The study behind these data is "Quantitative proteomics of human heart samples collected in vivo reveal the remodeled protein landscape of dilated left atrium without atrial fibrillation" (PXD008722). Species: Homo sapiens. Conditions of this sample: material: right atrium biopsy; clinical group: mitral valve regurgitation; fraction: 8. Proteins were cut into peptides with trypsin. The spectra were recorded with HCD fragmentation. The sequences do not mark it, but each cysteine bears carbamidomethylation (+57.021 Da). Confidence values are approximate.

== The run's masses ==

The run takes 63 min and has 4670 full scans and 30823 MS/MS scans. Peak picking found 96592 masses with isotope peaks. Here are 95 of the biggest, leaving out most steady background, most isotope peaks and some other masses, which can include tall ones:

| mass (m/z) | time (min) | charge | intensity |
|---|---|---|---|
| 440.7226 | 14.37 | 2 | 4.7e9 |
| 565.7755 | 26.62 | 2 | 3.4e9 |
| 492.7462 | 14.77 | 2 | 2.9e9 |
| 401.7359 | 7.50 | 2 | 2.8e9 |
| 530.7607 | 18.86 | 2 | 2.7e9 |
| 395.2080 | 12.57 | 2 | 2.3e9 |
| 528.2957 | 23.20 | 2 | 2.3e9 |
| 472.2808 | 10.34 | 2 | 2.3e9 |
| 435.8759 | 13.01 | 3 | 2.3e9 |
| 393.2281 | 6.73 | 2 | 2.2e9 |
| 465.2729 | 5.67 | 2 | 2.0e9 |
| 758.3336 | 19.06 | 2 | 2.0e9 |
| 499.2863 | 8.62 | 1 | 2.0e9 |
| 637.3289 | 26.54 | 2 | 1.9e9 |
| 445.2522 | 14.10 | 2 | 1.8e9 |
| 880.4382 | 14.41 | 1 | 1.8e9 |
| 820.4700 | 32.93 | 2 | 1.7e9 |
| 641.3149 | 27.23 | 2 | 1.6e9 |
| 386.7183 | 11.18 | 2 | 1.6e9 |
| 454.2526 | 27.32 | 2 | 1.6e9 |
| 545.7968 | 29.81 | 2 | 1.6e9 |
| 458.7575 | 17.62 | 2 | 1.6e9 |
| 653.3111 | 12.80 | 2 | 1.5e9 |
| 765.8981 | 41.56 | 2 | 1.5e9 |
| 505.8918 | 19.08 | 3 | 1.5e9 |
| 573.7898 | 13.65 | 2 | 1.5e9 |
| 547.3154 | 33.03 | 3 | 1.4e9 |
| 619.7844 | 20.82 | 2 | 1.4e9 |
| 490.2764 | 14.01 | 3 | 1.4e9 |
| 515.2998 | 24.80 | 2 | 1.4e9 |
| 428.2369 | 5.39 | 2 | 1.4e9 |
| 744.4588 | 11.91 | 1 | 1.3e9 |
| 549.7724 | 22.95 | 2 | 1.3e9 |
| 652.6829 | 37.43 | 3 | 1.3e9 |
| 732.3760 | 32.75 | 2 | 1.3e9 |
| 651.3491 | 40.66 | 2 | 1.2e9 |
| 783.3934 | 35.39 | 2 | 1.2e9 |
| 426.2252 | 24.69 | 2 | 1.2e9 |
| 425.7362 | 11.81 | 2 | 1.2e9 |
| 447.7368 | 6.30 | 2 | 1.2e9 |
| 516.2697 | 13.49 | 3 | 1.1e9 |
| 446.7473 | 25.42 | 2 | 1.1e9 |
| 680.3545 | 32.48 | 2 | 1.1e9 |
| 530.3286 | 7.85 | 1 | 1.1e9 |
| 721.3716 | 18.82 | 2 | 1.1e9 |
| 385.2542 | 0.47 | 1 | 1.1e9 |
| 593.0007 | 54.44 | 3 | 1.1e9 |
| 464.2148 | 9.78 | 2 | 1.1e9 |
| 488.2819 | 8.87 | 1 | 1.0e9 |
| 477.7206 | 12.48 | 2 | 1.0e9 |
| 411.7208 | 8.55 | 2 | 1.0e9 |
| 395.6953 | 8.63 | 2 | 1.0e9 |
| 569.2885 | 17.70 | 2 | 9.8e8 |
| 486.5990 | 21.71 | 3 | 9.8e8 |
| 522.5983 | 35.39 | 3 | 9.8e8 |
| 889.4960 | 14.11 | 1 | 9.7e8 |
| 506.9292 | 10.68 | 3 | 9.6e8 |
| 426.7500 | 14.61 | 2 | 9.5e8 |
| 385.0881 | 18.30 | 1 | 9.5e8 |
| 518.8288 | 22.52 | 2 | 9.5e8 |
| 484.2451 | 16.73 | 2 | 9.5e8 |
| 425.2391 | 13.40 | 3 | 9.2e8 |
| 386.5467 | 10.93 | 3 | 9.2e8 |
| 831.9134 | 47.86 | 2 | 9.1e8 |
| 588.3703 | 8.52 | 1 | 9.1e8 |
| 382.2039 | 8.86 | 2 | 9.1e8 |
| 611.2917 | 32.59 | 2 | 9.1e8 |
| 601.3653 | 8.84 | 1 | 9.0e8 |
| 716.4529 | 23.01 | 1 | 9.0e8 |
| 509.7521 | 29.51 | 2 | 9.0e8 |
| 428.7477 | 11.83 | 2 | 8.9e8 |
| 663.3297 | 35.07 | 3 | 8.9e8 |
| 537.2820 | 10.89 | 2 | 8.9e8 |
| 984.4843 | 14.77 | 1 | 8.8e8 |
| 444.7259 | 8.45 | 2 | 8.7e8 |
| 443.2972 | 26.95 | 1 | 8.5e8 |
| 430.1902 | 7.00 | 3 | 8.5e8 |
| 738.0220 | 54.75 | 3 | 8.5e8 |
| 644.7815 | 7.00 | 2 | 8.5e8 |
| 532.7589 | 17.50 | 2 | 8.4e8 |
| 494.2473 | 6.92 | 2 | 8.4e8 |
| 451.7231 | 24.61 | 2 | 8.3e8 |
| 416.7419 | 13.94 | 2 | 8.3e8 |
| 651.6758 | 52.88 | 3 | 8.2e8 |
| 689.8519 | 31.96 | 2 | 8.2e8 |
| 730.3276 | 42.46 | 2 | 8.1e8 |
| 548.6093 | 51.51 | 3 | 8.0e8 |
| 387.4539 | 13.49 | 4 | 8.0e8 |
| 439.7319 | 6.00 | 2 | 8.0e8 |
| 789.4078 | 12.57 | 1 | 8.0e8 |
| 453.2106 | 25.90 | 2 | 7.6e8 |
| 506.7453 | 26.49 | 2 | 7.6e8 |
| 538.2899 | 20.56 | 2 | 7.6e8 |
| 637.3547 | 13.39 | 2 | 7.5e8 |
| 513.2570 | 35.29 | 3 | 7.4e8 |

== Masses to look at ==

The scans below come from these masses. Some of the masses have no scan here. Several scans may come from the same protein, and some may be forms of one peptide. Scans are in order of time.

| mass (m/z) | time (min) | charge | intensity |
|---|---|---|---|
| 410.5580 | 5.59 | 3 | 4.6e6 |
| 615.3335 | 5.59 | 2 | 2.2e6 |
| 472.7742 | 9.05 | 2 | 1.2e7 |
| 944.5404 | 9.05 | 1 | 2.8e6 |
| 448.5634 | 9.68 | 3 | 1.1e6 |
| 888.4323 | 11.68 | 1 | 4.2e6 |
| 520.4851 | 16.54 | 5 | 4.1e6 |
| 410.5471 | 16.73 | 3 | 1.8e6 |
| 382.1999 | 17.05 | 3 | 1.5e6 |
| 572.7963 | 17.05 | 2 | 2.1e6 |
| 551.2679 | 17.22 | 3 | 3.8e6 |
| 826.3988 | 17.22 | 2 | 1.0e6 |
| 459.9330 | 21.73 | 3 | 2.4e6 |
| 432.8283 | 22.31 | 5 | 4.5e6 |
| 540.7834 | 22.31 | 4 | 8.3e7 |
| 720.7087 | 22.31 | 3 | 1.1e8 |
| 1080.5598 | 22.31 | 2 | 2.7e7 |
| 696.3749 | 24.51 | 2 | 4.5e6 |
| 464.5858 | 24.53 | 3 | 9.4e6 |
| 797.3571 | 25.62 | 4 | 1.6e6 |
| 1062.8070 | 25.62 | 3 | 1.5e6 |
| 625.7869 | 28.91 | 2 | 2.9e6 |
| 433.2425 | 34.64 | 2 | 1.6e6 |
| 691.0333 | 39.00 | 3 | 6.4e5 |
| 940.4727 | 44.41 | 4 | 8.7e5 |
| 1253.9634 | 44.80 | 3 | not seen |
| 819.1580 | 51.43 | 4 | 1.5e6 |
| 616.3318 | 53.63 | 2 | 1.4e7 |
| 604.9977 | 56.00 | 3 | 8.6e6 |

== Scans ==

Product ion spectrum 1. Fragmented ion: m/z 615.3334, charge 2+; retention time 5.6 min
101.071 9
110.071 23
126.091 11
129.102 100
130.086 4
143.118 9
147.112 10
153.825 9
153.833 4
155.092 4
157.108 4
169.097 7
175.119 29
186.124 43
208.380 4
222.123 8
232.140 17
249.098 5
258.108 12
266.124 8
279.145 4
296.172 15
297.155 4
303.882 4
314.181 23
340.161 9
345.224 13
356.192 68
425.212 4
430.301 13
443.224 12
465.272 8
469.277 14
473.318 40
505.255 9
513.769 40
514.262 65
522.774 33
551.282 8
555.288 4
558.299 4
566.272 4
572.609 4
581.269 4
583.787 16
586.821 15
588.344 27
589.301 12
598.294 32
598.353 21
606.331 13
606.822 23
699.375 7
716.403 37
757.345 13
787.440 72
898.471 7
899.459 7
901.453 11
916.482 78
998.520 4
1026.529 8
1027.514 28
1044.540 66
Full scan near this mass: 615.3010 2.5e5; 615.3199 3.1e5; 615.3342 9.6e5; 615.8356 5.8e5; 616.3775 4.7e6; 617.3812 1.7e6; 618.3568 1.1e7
Fragment matches: 916.482: y_8; 787.440: y_7; 1044.540: y_9; 514.262: b_5; 186.124: b_2; 473.318: y_4; 513.769: y_9-H2O^2+; 716.403: y_6; 522.774: y_9^2+; 175.119: y_1; 1027.514: y_9-NH3; 588.344: y_5; 314.181: b_3; 606.822: precursor-NH3^2+; 232.140: y_2; 586.821: y_10^2+; 296.172: b_3-H2O; 757.345: b_7; 345.224: y_3; 606.331: precursor-H2O^2+; 443.224: b_4; 258.108: QE internal; 101.071: imm(Q); 1026.529: y_9-H2O; 699.375: y_6-NH3; 169.097: b_2-NH3; 899.459: y_8-NH3; 898.471: y_8-H2O; 998.520: b_9; 297.155: b_3-NH3; 425.212: b_4-H2O; 157.108: y_1-H2O
Sequences that fit:
#1 GKQEAQDKLGR (99%)

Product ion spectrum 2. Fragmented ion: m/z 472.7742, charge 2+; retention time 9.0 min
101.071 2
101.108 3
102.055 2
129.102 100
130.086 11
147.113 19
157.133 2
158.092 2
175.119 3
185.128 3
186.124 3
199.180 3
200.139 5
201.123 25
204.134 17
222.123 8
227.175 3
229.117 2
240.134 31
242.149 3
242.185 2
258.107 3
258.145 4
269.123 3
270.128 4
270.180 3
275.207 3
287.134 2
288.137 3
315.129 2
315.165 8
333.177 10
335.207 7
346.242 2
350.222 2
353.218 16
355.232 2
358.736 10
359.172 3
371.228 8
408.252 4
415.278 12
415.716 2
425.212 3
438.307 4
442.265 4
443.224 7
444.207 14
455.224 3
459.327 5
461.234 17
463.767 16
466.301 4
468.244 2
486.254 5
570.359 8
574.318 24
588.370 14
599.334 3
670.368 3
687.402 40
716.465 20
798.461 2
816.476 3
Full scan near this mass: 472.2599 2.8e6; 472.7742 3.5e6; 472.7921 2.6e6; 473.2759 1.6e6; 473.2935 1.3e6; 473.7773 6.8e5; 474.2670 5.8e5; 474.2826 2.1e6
Fragment matches: 129.102: y_1-H2O; 687.402: y_6; 240.134: b_2-H2O; 574.318: y_5; 147.113: y_1; 461.234: y_4; 204.134: y_2; 353.218: b_3-H2O; 463.767: precursor-H2O^2+; 444.207: y_4-NH3; 130.086: y_1-NH3; 333.177: y_3; 315.165: y_3-H2O; 371.228: b_3; 443.224: y_4-H2O; 466.301: b_4-H2O; 408.252: y_7^2+; 258.145: b_2; 186.124: y_2-H2O; 199.180: LI-CO internal; 258.107: QE internal; 242.149: IQ internal; 227.175: LI internal; 101.108: imm(K); 102.055: a_1; 315.129: QEG internal; 242.185: KL internal; 355.232: LIQ internal; 101.071: imm(Q)
Sequences that fit:
#1 EKLIQEGK (99%)

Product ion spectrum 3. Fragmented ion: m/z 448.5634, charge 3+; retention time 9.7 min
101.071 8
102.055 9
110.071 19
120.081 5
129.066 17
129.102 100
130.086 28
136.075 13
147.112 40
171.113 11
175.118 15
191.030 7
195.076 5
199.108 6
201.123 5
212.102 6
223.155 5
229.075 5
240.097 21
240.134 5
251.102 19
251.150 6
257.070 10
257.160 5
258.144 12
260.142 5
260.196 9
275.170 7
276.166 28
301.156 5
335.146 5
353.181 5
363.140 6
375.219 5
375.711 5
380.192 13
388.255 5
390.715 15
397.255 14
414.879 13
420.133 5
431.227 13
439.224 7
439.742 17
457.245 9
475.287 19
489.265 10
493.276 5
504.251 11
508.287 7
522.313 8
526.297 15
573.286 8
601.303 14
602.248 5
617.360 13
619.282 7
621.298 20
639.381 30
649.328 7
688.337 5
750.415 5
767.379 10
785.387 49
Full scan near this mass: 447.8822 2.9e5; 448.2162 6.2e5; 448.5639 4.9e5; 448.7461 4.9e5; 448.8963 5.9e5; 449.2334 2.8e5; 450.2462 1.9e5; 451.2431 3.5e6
Fragment matches: 785.387: y_7; 175.118: y_1; 601.303: y_5; 414.879: y_11^3+; 171.113: a_2; 504.251: y_4; 767.379: y_7-H2O; 457.245: y_8^2+; 101.071: imm(Q); 573.286: y_10^2+; 199.108: b_2; 301.156: y_5^2+; 688.337: y_6
Sequences that fit:
#1 TPTMKPSPSQNR (99%)

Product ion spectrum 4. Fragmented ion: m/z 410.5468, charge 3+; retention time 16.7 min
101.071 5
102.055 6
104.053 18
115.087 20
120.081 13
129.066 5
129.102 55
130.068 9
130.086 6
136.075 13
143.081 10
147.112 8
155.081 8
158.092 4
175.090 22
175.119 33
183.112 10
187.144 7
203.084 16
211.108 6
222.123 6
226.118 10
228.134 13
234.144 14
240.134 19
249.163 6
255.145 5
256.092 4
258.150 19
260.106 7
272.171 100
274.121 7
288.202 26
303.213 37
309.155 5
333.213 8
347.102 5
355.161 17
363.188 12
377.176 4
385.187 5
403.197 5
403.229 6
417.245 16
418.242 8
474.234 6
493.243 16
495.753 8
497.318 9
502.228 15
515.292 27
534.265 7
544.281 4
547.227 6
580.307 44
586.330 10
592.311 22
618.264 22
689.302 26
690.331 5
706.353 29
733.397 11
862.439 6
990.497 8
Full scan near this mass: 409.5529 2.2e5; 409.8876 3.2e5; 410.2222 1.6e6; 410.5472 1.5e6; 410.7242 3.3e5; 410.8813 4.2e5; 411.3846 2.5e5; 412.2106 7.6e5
Fragment matches: no ion series assigned
Sequences that fit: unidentified

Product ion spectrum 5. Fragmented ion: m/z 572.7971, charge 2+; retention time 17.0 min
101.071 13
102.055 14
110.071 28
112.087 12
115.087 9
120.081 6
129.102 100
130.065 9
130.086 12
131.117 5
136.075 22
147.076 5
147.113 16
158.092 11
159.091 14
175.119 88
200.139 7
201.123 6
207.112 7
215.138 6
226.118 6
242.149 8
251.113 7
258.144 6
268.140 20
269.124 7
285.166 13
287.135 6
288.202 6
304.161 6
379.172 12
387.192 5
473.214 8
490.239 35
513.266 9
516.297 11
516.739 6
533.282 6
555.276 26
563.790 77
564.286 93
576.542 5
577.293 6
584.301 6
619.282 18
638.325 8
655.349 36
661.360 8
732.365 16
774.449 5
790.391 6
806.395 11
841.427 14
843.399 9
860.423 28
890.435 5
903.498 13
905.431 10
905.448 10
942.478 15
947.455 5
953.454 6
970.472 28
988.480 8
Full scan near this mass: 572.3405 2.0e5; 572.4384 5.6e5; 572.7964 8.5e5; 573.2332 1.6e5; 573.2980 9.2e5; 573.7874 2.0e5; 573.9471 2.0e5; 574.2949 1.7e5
Fragment matches: 564.286: precursor-NH3^2+; 175.119: y_1; 563.790: precursor-H2O^2+; 655.349: b_5; 490.239: y_3; 970.472: b_7; 860.423: y_6; 268.140: b_2-NH3; 619.282: y_4; 732.365: y_5; 942.478: a_7; 102.055: imm(E); 841.427: b_6; 159.091: imm(W); 101.071: a_1; 285.166: b_2; 112.087: imm(R-NH3); 158.092: y_1-NH3; 843.399: y_6-NH3; 242.149: QL internal; 638.325: b_5-NH3; 473.214: y_3-NH3; 287.135: y_2-NH3; 953.454: b_7-NH3; 304.161: y_2
Sequences that fit:
#1 QRQLEWER (99%)

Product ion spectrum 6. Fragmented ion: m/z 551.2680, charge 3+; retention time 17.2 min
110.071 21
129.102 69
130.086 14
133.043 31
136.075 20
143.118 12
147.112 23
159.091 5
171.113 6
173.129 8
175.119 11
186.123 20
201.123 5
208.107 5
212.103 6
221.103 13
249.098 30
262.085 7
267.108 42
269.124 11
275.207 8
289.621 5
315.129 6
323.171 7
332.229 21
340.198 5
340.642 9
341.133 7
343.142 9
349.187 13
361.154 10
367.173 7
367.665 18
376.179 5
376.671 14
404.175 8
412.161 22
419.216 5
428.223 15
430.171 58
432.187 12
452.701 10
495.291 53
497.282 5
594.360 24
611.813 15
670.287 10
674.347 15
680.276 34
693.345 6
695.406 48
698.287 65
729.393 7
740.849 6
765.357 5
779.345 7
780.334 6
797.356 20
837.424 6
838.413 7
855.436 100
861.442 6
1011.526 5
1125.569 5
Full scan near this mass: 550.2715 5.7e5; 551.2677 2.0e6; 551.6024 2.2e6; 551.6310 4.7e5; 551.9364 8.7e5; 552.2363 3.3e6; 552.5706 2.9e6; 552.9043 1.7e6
Fragment matches: 855.436: y_7; 129.102: y_1-H2O; 698.287: b_6; 430.171: b_3; 495.291: y_4; 695.406: y_6; 267.108: b_2; 680.276: b_6-H2O; 133.043: imm(C(cam)); 249.098: b_2-H2O; 594.360: y_5; 147.112: y_1; 412.161: b_3-H2O; 110.071: imm(H); 332.229: y_3; 136.075: imm(Y); 797.356: b_7; 186.123: GK internal; 428.223: y_7^2+; 611.813: y_11^2+; 130.086: y_1-NH3; 349.187: YGK internal; 432.187: YPNG internal; 269.124: PNG internal; 361.154: VCT internal; 343.142: VCT-H2O internal; 340.642: b_6-H2O^2+; 275.207: y_2; 173.129: TV-CO internal; 838.413: y_7-NH3; 341.133: b_6-NH3^2+; 262.085: CT internal; 779.345: b_7-H2O; 693.345: y_12^2+; 212.103: PN internal; 837.424: y_7-H2O; 780.334: b_7-NH3; 1125.569: y_10; 419.216: y_7-H2O^2+; 1011.526: y_9; 201.123: TV internal
Sequences that fit:
#1 EHYPNGVCTVYGKK (99%)

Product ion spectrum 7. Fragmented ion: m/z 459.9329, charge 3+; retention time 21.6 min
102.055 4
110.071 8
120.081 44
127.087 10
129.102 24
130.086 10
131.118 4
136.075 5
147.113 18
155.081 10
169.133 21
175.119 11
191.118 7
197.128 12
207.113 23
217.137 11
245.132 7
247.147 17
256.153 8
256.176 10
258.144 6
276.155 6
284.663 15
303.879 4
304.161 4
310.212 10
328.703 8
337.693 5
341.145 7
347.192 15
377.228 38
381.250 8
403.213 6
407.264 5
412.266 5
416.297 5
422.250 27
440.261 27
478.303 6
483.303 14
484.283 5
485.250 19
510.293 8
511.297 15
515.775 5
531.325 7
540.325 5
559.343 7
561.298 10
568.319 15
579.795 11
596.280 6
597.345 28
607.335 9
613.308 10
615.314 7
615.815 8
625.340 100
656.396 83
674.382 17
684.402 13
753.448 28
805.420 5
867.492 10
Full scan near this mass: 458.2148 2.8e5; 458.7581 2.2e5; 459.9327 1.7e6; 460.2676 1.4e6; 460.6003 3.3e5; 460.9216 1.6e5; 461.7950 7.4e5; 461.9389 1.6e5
Fragment matches: 625.340: b_7; 656.396: y_6; 120.081: b_2-NH3^2+; 377.228: y_7^2+; 597.345: a_7; 753.448: y_7; 440.261: b_4; 422.250: b_4-H2O; 129.102: y_1-H2O; 169.133: VP-CO internal; 147.113: y_1; 247.147: b_5-H2O^2+; 284.663: b_6^2+; 511.297: b_5; 347.192: y_3; 568.319: b_6; 483.303: a_5; 197.128: VP internal; 310.212: PVL internal; 867.492: y_9; 256.176: b_2; 155.081: GP internal; 130.086: y_1-NH3; 127.087: GP-CO internal; 607.335: b_7-H2O; 256.153: b_5^2+; 510.293: PVLAE internal; 328.703: y_6^2+; 381.250: PVLA internal; 559.343: y_5; 258.144: y_2-H2O; 276.155: y_2; 478.303: PPVLA internal; 540.325: a_6; 412.266: a_4; 407.264: PPVL internal; 102.055: imm(E)
Sequences that fit:
#1 RVPSAGGPPVLAEK (99%)

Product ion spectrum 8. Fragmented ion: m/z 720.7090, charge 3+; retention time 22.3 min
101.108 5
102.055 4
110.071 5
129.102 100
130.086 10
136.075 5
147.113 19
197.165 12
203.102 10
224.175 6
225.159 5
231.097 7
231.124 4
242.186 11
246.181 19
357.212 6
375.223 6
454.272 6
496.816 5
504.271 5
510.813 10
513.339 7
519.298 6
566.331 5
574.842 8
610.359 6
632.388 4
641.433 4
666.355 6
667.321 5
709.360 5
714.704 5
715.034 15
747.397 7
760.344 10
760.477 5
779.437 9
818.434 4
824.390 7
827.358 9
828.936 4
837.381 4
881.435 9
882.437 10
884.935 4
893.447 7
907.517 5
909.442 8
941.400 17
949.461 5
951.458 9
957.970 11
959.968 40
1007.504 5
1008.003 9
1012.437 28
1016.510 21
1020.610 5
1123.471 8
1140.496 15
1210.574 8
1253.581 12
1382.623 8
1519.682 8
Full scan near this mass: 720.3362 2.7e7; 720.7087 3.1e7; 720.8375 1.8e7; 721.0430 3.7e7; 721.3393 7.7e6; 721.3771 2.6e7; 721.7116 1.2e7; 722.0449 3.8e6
Fragment matches: 129.102: y_1-H2O; 959.968: y_16^2+; 1012.437: y_8; 1016.510: y_17^2+; 147.113: y_1; 246.181: y_2; 941.400: y_7; 715.034: precursor-NH3^3+; 1140.496: y_9; 1253.581: y_10; 242.186: b_2; 957.970: b_16^2+; 130.086: y_1-NH3; 510.813: b_9^2+; 760.344: y_12^2+; 951.458: y_16-NH3^2+; 827.358: y_6; 1008.003: y_17-NH3^2+; 1123.471: y_9-NH3; 1382.623: y_11; 1519.682: y_12; 909.442: y_15^2+; 574.842: b_10^2+; 824.390: y_13^2+; 893.447: b_15^2+; 513.339: b_5; 747.397: b_13^2+; 375.223: y_3; 454.272: b_8^2+; 224.175: b_2-H2O; 357.212: y_3-H2O; 610.359: b_11^2+; 110.071: imm(H); 101.108: a_1; 566.331: b_10-NH3^2+; 714.704: precursor-H2O^3+; 136.075: imm(Y); 1007.504: b_17^2+; 225.159: b_2-NH3; 1020.610: b_9; 949.461: b_16-NH3^2+; 760.477: b_7-H2O; 102.055: imm(E); 828.936: b_14^2+; 641.433: b_6; 884.935: b_15-NH3^2+
Sequences that fit:
#1 KLTGIKHELQANCYEEVK (99%)

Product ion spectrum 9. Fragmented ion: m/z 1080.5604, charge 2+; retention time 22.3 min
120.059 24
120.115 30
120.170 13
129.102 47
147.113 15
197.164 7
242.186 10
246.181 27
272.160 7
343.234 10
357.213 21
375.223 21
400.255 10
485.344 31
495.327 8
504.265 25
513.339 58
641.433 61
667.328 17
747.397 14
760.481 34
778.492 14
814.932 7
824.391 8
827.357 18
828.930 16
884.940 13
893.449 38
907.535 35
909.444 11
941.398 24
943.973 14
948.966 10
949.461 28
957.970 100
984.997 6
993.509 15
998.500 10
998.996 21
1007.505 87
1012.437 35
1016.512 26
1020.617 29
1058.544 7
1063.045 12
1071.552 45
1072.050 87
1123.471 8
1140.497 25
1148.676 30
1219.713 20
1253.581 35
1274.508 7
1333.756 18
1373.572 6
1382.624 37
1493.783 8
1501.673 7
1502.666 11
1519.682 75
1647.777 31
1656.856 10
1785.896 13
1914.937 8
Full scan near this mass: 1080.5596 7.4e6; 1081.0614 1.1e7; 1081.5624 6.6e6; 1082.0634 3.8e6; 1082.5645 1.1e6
Same neutral mass as scan 8, at another charge and at about the same time. The peaks in common include that scan's y_8, y_9, y_10, y_11, y_12, y_13^2+, y_15^2+ and y_17^2+.
Fragment matches: 957.970: b_16^2+; 1072.050: precursor-NH3^2+; 1007.505: b_17^2+; 1519.682: y_12; 641.433: b_6; 513.339: b_5; 129.102: y_1-H2O; 1071.552: precursor-H2O^2+; 893.449: b_15^2+; 1382.624: y_11; 907.535: b_8; 1253.581: y_10; 1012.437: y_8; 760.481: b_7-H2O; 1647.777: y_13; 485.344: a_5; 1148.676: b_10; 1020.617: b_9; 949.461: b_16-NH3^2+; 246.181: y_2; 1016.512: y_17^2+; 1140.497: y_9; 504.265: y_4; 941.398: y_7; 357.213: y_3-H2O; 998.996: b_17-NH3^2+; 375.223: y_3; 1219.713: b_11; 1333.756: b_12; 827.357: y_6; 667.328: y_5; 828.930: b_14^2+; 147.113: y_1; 778.492: b_7; 747.397: b_13^2+; 1785.896: b_15; 884.940: b_15-NH3^2+; 909.444: y_15^2+; 1502.666: y_12-NH3; 948.966: b_16-H2O^2+; 1656.856: b_14; 998.500: b_17-H2O^2+; 343.234: b_3; 400.255: b_4; 242.186: b_2; 495.327: b_5-H2O; 824.391: y_13^2+; 1493.783: b_13; 1914.937: b_16; 1123.471: y_9-NH3; 272.160: LTG internal; 1501.673: y_12-H2O
Sequences that fit:
#1 KLTGIKHELQANCYEEVK (99%)

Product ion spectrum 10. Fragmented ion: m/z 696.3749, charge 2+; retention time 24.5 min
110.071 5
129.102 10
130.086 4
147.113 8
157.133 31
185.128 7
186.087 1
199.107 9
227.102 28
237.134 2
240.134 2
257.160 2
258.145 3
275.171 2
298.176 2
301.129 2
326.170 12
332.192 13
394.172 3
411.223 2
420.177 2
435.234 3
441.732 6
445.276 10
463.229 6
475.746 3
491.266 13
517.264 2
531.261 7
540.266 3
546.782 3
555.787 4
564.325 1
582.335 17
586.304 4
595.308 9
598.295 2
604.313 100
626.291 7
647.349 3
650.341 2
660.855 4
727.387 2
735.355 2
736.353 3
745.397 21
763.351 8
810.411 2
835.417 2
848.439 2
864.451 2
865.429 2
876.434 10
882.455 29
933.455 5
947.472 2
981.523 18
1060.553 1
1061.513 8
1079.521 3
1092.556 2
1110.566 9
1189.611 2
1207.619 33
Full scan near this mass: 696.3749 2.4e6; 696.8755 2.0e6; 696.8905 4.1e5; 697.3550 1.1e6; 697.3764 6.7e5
Fragment matches: 604.313: y_10^2+; 1207.619: y_10; 157.133: a_2; 882.455: y_7; 227.102: PE internal; 745.397: y_6; 981.523: y_8; 582.335: y_5; 332.192: y_3; 491.266: y_8^2+; 326.170: PEV internal; 445.276: y_4; 129.102: y_1-H2O; 199.107: PE-CO internal; 1110.566: y_9; 595.308: y_10-H2O^2+; 763.351: PEVHYH internal; 147.113: y_1; 185.128: b_2; 626.291: PEVHY internal; 441.732: y_7^2+; 463.229: PEVH internal; 110.071: imm(H); 130.086: y_1-NH3; 660.855: y_11^2+; 555.787: y_9^2+; 546.782: y_9-H2O^2+; 258.145: y_2-NH3; 647.349: b_6; 301.129: HY internal; 1189.611: y_10-H2O; 275.171: y_2; 257.160: y_2-H2O; 865.429: y_7-NH3; 947.472: b_8; 810.411: b_7; 237.134: VH internal; 1092.556: y_9-H2O; 411.223: b_4; 1060.553: b_9; 186.087: GQ internal
Sequences that fit:
#1 ALPEVHYHLGQK (99%)

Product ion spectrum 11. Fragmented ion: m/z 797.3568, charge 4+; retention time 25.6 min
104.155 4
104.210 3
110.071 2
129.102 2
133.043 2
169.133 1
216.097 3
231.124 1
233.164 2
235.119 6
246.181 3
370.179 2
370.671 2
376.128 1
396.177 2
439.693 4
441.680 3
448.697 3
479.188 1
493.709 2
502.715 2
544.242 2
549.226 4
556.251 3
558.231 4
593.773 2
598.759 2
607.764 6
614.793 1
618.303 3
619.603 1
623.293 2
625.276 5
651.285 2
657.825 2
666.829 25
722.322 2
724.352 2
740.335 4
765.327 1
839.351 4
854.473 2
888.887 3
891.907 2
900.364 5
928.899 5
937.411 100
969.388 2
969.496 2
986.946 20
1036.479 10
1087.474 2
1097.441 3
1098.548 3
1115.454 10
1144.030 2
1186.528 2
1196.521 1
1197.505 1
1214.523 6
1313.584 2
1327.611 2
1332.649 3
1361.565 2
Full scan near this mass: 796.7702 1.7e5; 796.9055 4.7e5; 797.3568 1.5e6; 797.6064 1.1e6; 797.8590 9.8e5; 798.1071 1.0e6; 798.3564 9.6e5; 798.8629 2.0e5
Fragment matches: 937.411: y_16^2+; 986.946: y_17^2+; 1115.454: b_10; 1036.479: y_18^2+; 235.119: b_2; 1214.523: b_11; 607.764: b_11^2+; 900.364: b_8; 928.899: y_16-NH3^2+; 625.276: y_16^3+; 549.226: b_10-H2O^2+; 839.351: y_14^2+; 740.335: b_7; 558.231: b_10^2+; 556.251: b_5; 1097.441: b_10-H2O; 888.887: y_15^2+; 216.097: SQ internal; 441.680: b_8-H2O^2+; 1361.565: y_12; 722.322: b_7-H2O; 598.759: b_11-H2O^2+; 110.071: imm(H); 133.043: imm(C(cam)); 1313.584: b_12; 370.671: b_7^2+; 651.285: y_6; 969.388: b_9-H2O; 1144.030: y_20^2+; 1186.528: a_11; 724.352: PVCRPN internal; 376.128: CSQ internal; 1196.521: b_11-H2O; 765.327: y_7; 1197.505: b_11-NH3
Sequences that fit:
#1 HPYTGPSCSQVVPVCRPNPCQNGATCSR (90%)

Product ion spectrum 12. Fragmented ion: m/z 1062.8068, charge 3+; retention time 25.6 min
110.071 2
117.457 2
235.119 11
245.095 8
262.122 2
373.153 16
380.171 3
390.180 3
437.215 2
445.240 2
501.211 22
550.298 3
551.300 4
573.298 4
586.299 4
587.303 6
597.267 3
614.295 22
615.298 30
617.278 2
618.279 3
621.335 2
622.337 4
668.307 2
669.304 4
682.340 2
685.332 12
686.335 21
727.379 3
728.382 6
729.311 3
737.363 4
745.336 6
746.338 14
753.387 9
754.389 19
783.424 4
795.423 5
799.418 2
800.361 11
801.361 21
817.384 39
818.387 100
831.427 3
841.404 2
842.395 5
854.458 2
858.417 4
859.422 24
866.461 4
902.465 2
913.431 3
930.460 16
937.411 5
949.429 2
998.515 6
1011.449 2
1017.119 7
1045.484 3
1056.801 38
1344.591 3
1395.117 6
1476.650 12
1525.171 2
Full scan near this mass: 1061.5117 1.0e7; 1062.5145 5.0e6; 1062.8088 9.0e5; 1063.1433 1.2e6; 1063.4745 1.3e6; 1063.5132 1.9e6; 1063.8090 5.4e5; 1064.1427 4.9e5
Fragment matches: 1056.801: precursor-H2O^3+; 1476.650: y_26^2+; 235.119: b_2; 1017.119: y_27^3+; 1395.117: y_25^2+; 937.411: y_16^2+; 1344.591: y_24^2+; 913.431: b_16^2+; 380.171: b_3-H2O; 1525.171: y_27^2+; 110.071: imm(H); 262.122: y_4^2+
Sequences that fit:
#1 HPYTGPSCSQVVPVCRPNPCQNGATCSR (90%)

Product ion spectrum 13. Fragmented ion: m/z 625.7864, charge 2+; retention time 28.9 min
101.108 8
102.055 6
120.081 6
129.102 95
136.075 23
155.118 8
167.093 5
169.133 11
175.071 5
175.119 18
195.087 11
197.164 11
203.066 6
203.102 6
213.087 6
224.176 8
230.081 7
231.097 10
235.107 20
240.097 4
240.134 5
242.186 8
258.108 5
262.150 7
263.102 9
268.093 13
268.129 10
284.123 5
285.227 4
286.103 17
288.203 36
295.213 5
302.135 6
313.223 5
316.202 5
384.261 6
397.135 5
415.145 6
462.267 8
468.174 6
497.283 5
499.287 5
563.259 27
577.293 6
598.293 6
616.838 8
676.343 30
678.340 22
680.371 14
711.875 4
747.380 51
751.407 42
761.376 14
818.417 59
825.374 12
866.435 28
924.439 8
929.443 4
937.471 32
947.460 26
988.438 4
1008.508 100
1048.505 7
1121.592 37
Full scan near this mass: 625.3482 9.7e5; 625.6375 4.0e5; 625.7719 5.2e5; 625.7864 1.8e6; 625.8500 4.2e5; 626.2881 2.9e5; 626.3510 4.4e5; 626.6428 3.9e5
Fragment matches: 818.417: y_7; 747.380: y_6; 288.203: y_2; 676.343: y_5; 563.259: y_4; 947.460: y_8; 175.119: y_1; 286.103: b_3-H2O; 1048.505: y_9; 415.145: b_4-H2O; 102.055: imm(E); 302.135: TEA internal; 203.066: b_2; 175.071: a_2; 284.123: TEA-H2O internal; 929.443: y_8-H2O
Sequences that fit:
#1 DSTEAAICDIR (99%)

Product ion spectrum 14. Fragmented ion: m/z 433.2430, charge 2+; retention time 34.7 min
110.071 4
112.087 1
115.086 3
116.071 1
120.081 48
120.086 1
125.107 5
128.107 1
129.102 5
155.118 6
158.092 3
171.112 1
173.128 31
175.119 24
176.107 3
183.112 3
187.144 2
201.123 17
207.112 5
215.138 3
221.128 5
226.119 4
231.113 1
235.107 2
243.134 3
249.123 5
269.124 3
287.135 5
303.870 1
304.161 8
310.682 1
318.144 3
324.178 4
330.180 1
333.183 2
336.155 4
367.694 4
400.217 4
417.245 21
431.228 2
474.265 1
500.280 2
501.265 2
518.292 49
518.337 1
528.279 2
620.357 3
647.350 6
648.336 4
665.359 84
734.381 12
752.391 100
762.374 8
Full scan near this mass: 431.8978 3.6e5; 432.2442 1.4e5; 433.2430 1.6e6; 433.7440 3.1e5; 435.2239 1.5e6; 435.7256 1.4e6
Fragment matches: 752.391: y_6; 665.359: y_5; 518.292: y_4; 120.081: imm(F); 173.128: a_2; 175.119: y_1; 417.245: y_3; 201.123: b_2; 734.381: y_6-H2O; 304.161: y_2; 647.350: y_5-H2O; 221.128: FT-CO internal; 249.123: FT internal; 207.112: SF-CO internal; 287.135: y_2-NH3; 400.217: y_3-NH3; 367.694: y_6-H2O^2+; 324.178: y_5-H2O^2+; 336.155: SFT internal; 648.336: y_5-NH3; 215.138: TL internal; 158.092: y_1-NH3; 243.134: LE internal; 183.112: b_2-H2O; 318.144: SFT-H2O internal; 187.144: TL-CO internal; 235.107: SF internal; 500.280: y_4-H2O; 501.265: y_4-NH3; 333.183: y_5^2+; 431.228: b_4-H2O; 112.087: imm(R-NH3); 330.180: b_3-H2O; 231.113: FT-H2O internal
Sequences that fit:
#1 LSFTLER (99%)

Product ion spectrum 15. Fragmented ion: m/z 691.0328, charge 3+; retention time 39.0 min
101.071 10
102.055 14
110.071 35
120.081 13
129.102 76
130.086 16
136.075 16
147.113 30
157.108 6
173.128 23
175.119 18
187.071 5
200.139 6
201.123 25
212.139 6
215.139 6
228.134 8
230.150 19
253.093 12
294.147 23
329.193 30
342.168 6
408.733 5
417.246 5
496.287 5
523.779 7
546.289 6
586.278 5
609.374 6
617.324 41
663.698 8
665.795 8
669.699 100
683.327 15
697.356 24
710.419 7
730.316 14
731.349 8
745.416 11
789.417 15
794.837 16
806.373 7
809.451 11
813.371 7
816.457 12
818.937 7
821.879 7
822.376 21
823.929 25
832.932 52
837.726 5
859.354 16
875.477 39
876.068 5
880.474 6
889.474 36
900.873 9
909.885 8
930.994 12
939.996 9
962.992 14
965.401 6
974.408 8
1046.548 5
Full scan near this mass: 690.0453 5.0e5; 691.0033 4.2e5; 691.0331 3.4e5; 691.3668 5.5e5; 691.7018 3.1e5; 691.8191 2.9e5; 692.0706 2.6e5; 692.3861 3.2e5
Fragment matches: 669.699: precursor-CH4SO^3+; 129.102: y_1-H2O; 832.932: b_15^2+; 889.474: b_16^2+; 147.113: y_1; 823.929: b_15-H2O^2+; 697.356: b_12^2+; 294.147: y_2; 230.150: y_2-CH4SO; 175.119: b_3-H2O^2+; 130.086: y_1-NH3; 789.417: b_14^2+; 962.992: b_17^2+; 102.055: imm(E); 710.419: b_6; 880.474: b_16-H2O^2+; 609.374: b_5; 496.287: b_4
Sequences that fit:
#1 RLPELTPAERDDLASIM(+15.99)K (90%)

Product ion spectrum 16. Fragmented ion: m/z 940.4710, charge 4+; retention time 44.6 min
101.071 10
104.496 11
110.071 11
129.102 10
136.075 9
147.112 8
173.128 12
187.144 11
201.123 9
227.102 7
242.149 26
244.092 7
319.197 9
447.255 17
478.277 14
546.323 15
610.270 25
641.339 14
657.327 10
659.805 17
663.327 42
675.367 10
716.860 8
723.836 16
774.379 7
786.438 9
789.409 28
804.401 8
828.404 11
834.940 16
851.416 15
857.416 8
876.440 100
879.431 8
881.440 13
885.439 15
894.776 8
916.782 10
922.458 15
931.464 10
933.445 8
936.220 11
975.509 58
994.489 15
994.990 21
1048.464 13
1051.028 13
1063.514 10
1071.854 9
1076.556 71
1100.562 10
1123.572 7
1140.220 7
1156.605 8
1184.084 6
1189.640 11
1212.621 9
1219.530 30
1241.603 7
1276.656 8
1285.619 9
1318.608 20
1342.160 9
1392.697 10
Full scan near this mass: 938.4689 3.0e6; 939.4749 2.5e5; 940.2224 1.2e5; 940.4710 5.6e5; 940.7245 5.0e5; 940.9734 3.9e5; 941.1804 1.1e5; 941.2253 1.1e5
Fragment matches: 876.440: y_8; 1076.556: y_10; 975.509: y_9; 1219.530: b_10; 789.409: y_7; 242.149: b_2; 610.270: b_10^2+; 1318.608: b_11; 659.805: b_11^2+; 447.255: y_4; 723.836: b_12^2+; 546.323: y_5; 478.277: b_4; 641.339: b_5; 1048.464: b_8; 110.071: imm(H); 1189.640: y_11; 101.071: imm(Q); 675.367: y_6; 1063.514: b_18^2+; 129.102: y_1-H2O; 319.197: y_3; 136.075: imm(Y); 201.123: y_2-NH3; 147.112: y_1; 804.401: b_6; 1156.605: y_21^2+; 894.776: b_23^3+; 933.445: b_7; 1241.603: b_21^2+; 244.092: QD internal; 1184.084: b_20^2+
Sequences that fit:
#1 IQVHYYEDGNVQLVSHKDIQDSLTVSNEVQTAK as its M+1 isotope (85%)

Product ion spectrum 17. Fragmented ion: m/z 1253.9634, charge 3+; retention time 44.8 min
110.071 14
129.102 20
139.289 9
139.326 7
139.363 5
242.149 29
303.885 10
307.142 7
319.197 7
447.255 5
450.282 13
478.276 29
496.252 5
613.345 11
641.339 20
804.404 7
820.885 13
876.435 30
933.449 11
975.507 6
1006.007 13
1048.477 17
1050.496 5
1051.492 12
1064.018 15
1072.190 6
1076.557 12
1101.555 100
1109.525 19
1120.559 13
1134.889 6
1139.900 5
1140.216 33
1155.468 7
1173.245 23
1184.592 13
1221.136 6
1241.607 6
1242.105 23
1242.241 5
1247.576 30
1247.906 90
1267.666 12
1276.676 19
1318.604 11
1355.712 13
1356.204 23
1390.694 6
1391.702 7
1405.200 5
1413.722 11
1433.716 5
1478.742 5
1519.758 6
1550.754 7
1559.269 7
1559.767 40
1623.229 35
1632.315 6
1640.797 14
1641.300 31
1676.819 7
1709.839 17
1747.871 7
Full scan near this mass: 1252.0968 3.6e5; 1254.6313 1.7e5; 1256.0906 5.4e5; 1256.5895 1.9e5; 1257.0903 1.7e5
Fragment matches: 1559.767: y_28^2+ 13C; 1641.300: y_29^2+ 13C; 876.435: y_8; 242.149: b_2; 478.276: b_4; 1356.204: y_25^2+ 13C; 1242.105: b_21^2+ 13C; 641.339: b_5; 129.102: y_1-H2O; 1276.676: y_12; 1048.477: b_8; 110.071: imm(H); 1640.797: y_29^2+; 450.282: a_4; 1006.007: b_17^2+; 1355.712: y_25^2+; 1076.557: y_10; 613.345: a_5; 1318.604: b_11; 933.449: b_7; 319.197: y_3; 1747.871: y_16; 1559.269: y_28^2+; 1550.754: y_28-NH3^2+; 1391.702: y_13; 804.404: b_6; 1241.607: b_21^2+; 1519.758: y_14; 975.507: y_9; 447.255: y_4
Sequences that fit:
#1 IQVHYYEDGNVQLVSHKDIQDSLTVSNEVQTAK as its M+2 isotope (90%)
#2 IQVHYYEDGNVQ(+0.98)LVSHKDIQDSLTVSNEVQTAK as its M+1 isotope (5%)
A deamidated peptide is hard to tell from a heavier isotope of the unmodified one.

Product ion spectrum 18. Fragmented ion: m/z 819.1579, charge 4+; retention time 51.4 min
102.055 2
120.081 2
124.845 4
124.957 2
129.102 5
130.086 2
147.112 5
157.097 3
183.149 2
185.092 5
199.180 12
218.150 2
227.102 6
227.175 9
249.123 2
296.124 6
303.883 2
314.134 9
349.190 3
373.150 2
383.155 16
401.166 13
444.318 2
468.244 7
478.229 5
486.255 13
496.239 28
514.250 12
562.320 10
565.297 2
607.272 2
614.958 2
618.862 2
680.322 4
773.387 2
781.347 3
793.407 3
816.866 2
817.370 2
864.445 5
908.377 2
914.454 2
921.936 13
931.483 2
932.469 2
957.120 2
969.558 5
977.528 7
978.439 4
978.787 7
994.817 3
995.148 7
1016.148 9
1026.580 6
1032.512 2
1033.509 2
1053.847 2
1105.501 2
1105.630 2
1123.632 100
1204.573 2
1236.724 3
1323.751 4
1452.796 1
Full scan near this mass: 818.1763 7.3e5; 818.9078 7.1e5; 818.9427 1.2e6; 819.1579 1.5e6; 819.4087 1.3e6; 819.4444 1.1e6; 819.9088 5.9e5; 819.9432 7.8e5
Fragment matches: 921.936: y_16^2+; 199.180: a_2; 227.175: b_2; 1016.148: y_26^3+; 129.102: y_1-H2O; 478.229: y_4; 147.112: y_1; 781.347: y_13^2+; 349.190: y_3; 218.150: y_2; 1053.847: y_27^3+; 102.055: imm(E); 908.377: y_7; 817.370: y_14^2+ 13C; 932.469: b_24^3+; 607.272: y_5; 816.866: y_14^2+; 614.958: y_16^3+; 130.086: y_1-NH3
Sequences that fit:
#1 ILIYNRPNM(+15.99)EAVPLAPGRDLDWDEEMAK as its M+1 isotope (85%)
#2 ILIYNRP(+15.99)NMEAVPLAPGRDLDWDEEMAK as its M+1 isotope (5%)
Positional isomers that this scan does not fully resolve.

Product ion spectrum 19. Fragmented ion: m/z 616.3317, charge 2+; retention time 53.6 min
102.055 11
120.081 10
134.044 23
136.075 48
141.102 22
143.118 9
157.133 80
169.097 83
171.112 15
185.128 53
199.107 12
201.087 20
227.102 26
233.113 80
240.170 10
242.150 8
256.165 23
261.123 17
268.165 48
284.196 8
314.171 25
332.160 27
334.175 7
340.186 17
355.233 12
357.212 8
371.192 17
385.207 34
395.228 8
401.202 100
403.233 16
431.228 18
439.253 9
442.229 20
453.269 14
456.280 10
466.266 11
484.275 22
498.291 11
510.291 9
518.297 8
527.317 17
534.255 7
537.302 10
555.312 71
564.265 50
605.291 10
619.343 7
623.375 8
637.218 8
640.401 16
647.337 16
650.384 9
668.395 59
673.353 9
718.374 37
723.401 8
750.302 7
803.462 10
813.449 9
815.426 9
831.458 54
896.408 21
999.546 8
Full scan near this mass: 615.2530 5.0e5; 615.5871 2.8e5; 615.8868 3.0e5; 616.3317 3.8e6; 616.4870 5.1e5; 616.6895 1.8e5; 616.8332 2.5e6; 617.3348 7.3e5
Fragment matches: no ion series assigned
Sequences that fit: no confident match

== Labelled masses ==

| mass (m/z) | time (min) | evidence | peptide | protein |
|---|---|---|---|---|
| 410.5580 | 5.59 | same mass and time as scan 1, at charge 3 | GKQEAQDKLGR | ITSN1 |
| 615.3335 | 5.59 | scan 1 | GKQEAQDKLGR | ITSN1 |
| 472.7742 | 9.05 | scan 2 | EKLIQEGK | EPRS1 (or a close relative) |
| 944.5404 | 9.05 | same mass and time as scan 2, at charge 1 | EKLIQEGK | EPRS1 (or a close relative) |
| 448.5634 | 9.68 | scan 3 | TPTMKPSPSQNR | SPEG |
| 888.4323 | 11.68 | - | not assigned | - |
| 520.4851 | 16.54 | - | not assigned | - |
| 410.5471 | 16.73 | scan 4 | not assigned | - |
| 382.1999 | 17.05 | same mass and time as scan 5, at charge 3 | QRQLEWER | ITSN1 |
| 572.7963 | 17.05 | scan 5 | QRQLEWER | ITSN1 |
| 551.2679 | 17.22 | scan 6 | EHYPNGVCTVYGKK | CAPZA2 |
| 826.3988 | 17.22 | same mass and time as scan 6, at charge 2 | EHYPNGVCTVYGKK | CAPZA2 |
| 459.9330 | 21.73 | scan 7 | RVPSAGGPPVLAEK | SPEG |
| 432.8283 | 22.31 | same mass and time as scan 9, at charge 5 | KLTGIKHELQANCYEEVK | CFL1 |
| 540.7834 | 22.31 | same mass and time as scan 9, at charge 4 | KLTGIKHELQANCYEEVK | CFL1 |
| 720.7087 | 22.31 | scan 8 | KLTGIKHELQANCYEEVK | CFL1 |
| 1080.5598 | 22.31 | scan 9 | KLTGIKHELQANCYEEVK | CFL1 |
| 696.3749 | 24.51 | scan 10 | ALPEVHYHLGQK | GALT |
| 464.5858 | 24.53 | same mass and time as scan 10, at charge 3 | ALPEVHYHLGQK | GALT |
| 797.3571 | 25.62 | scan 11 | HPYTGPSCSQVVPVCRPNPCQNGATCSR | HABP2 |
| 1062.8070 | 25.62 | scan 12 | HPYTGPSCSQVVPVCRPNPCQNGATCSR | HABP2 |
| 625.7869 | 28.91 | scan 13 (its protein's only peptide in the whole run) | DSTEAAICDIR | MVB12B (rests on one peptide) |
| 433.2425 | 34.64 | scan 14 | LSFTLER | SPEG |
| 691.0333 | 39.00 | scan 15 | RLPELTPAERDDLASIM(+15.99)K | GALT |
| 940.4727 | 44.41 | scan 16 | IQVHYYEDGNVQLVSHKDIQDSLTVSNEVQTAK as its M+1 isotope | CAPZA2 |
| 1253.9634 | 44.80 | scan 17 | IQVHYYEDGNVQLVSHKDIQDSLTVSNEVQTAK as its M+2 isotope | CAPZA2 |
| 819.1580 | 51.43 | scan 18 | ILIYNRPNM(+15.99)EAVPLAPGRDLDWDEEMAK as its M+1 isotope (site uncertain) | ACSS3 |
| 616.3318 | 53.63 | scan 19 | not assigned | - |
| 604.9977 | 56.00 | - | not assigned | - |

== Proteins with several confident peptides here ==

- Scans 1 and 5: 2 peptides of Intersectin-1 (ITSN1, Q15811). These scans cover residues 444-451 and 697-707 of its 1721 residues.
- Scans 3, 7 and 14: 3 peptides of Striated muscle preferentially expressed protein kinase (SPEG, Q15772). These scans cover residues 847-858, 2293-2306 and 2457-2463 of its 3267 residues.
- Scans 6, 16 and 17: 2 peptides of F-actin-capping protein subunit alpha-2 (CAPZA2, P47755). These scans cover residues 134-147 and 194-226 of its 286 residues.
- Scans 10 and 15: 2 peptides of Galactose-1-phosphate uridylyltransferase (GALT, P07902). These scans cover residues 263-280 and 360-371 of its 379 residues.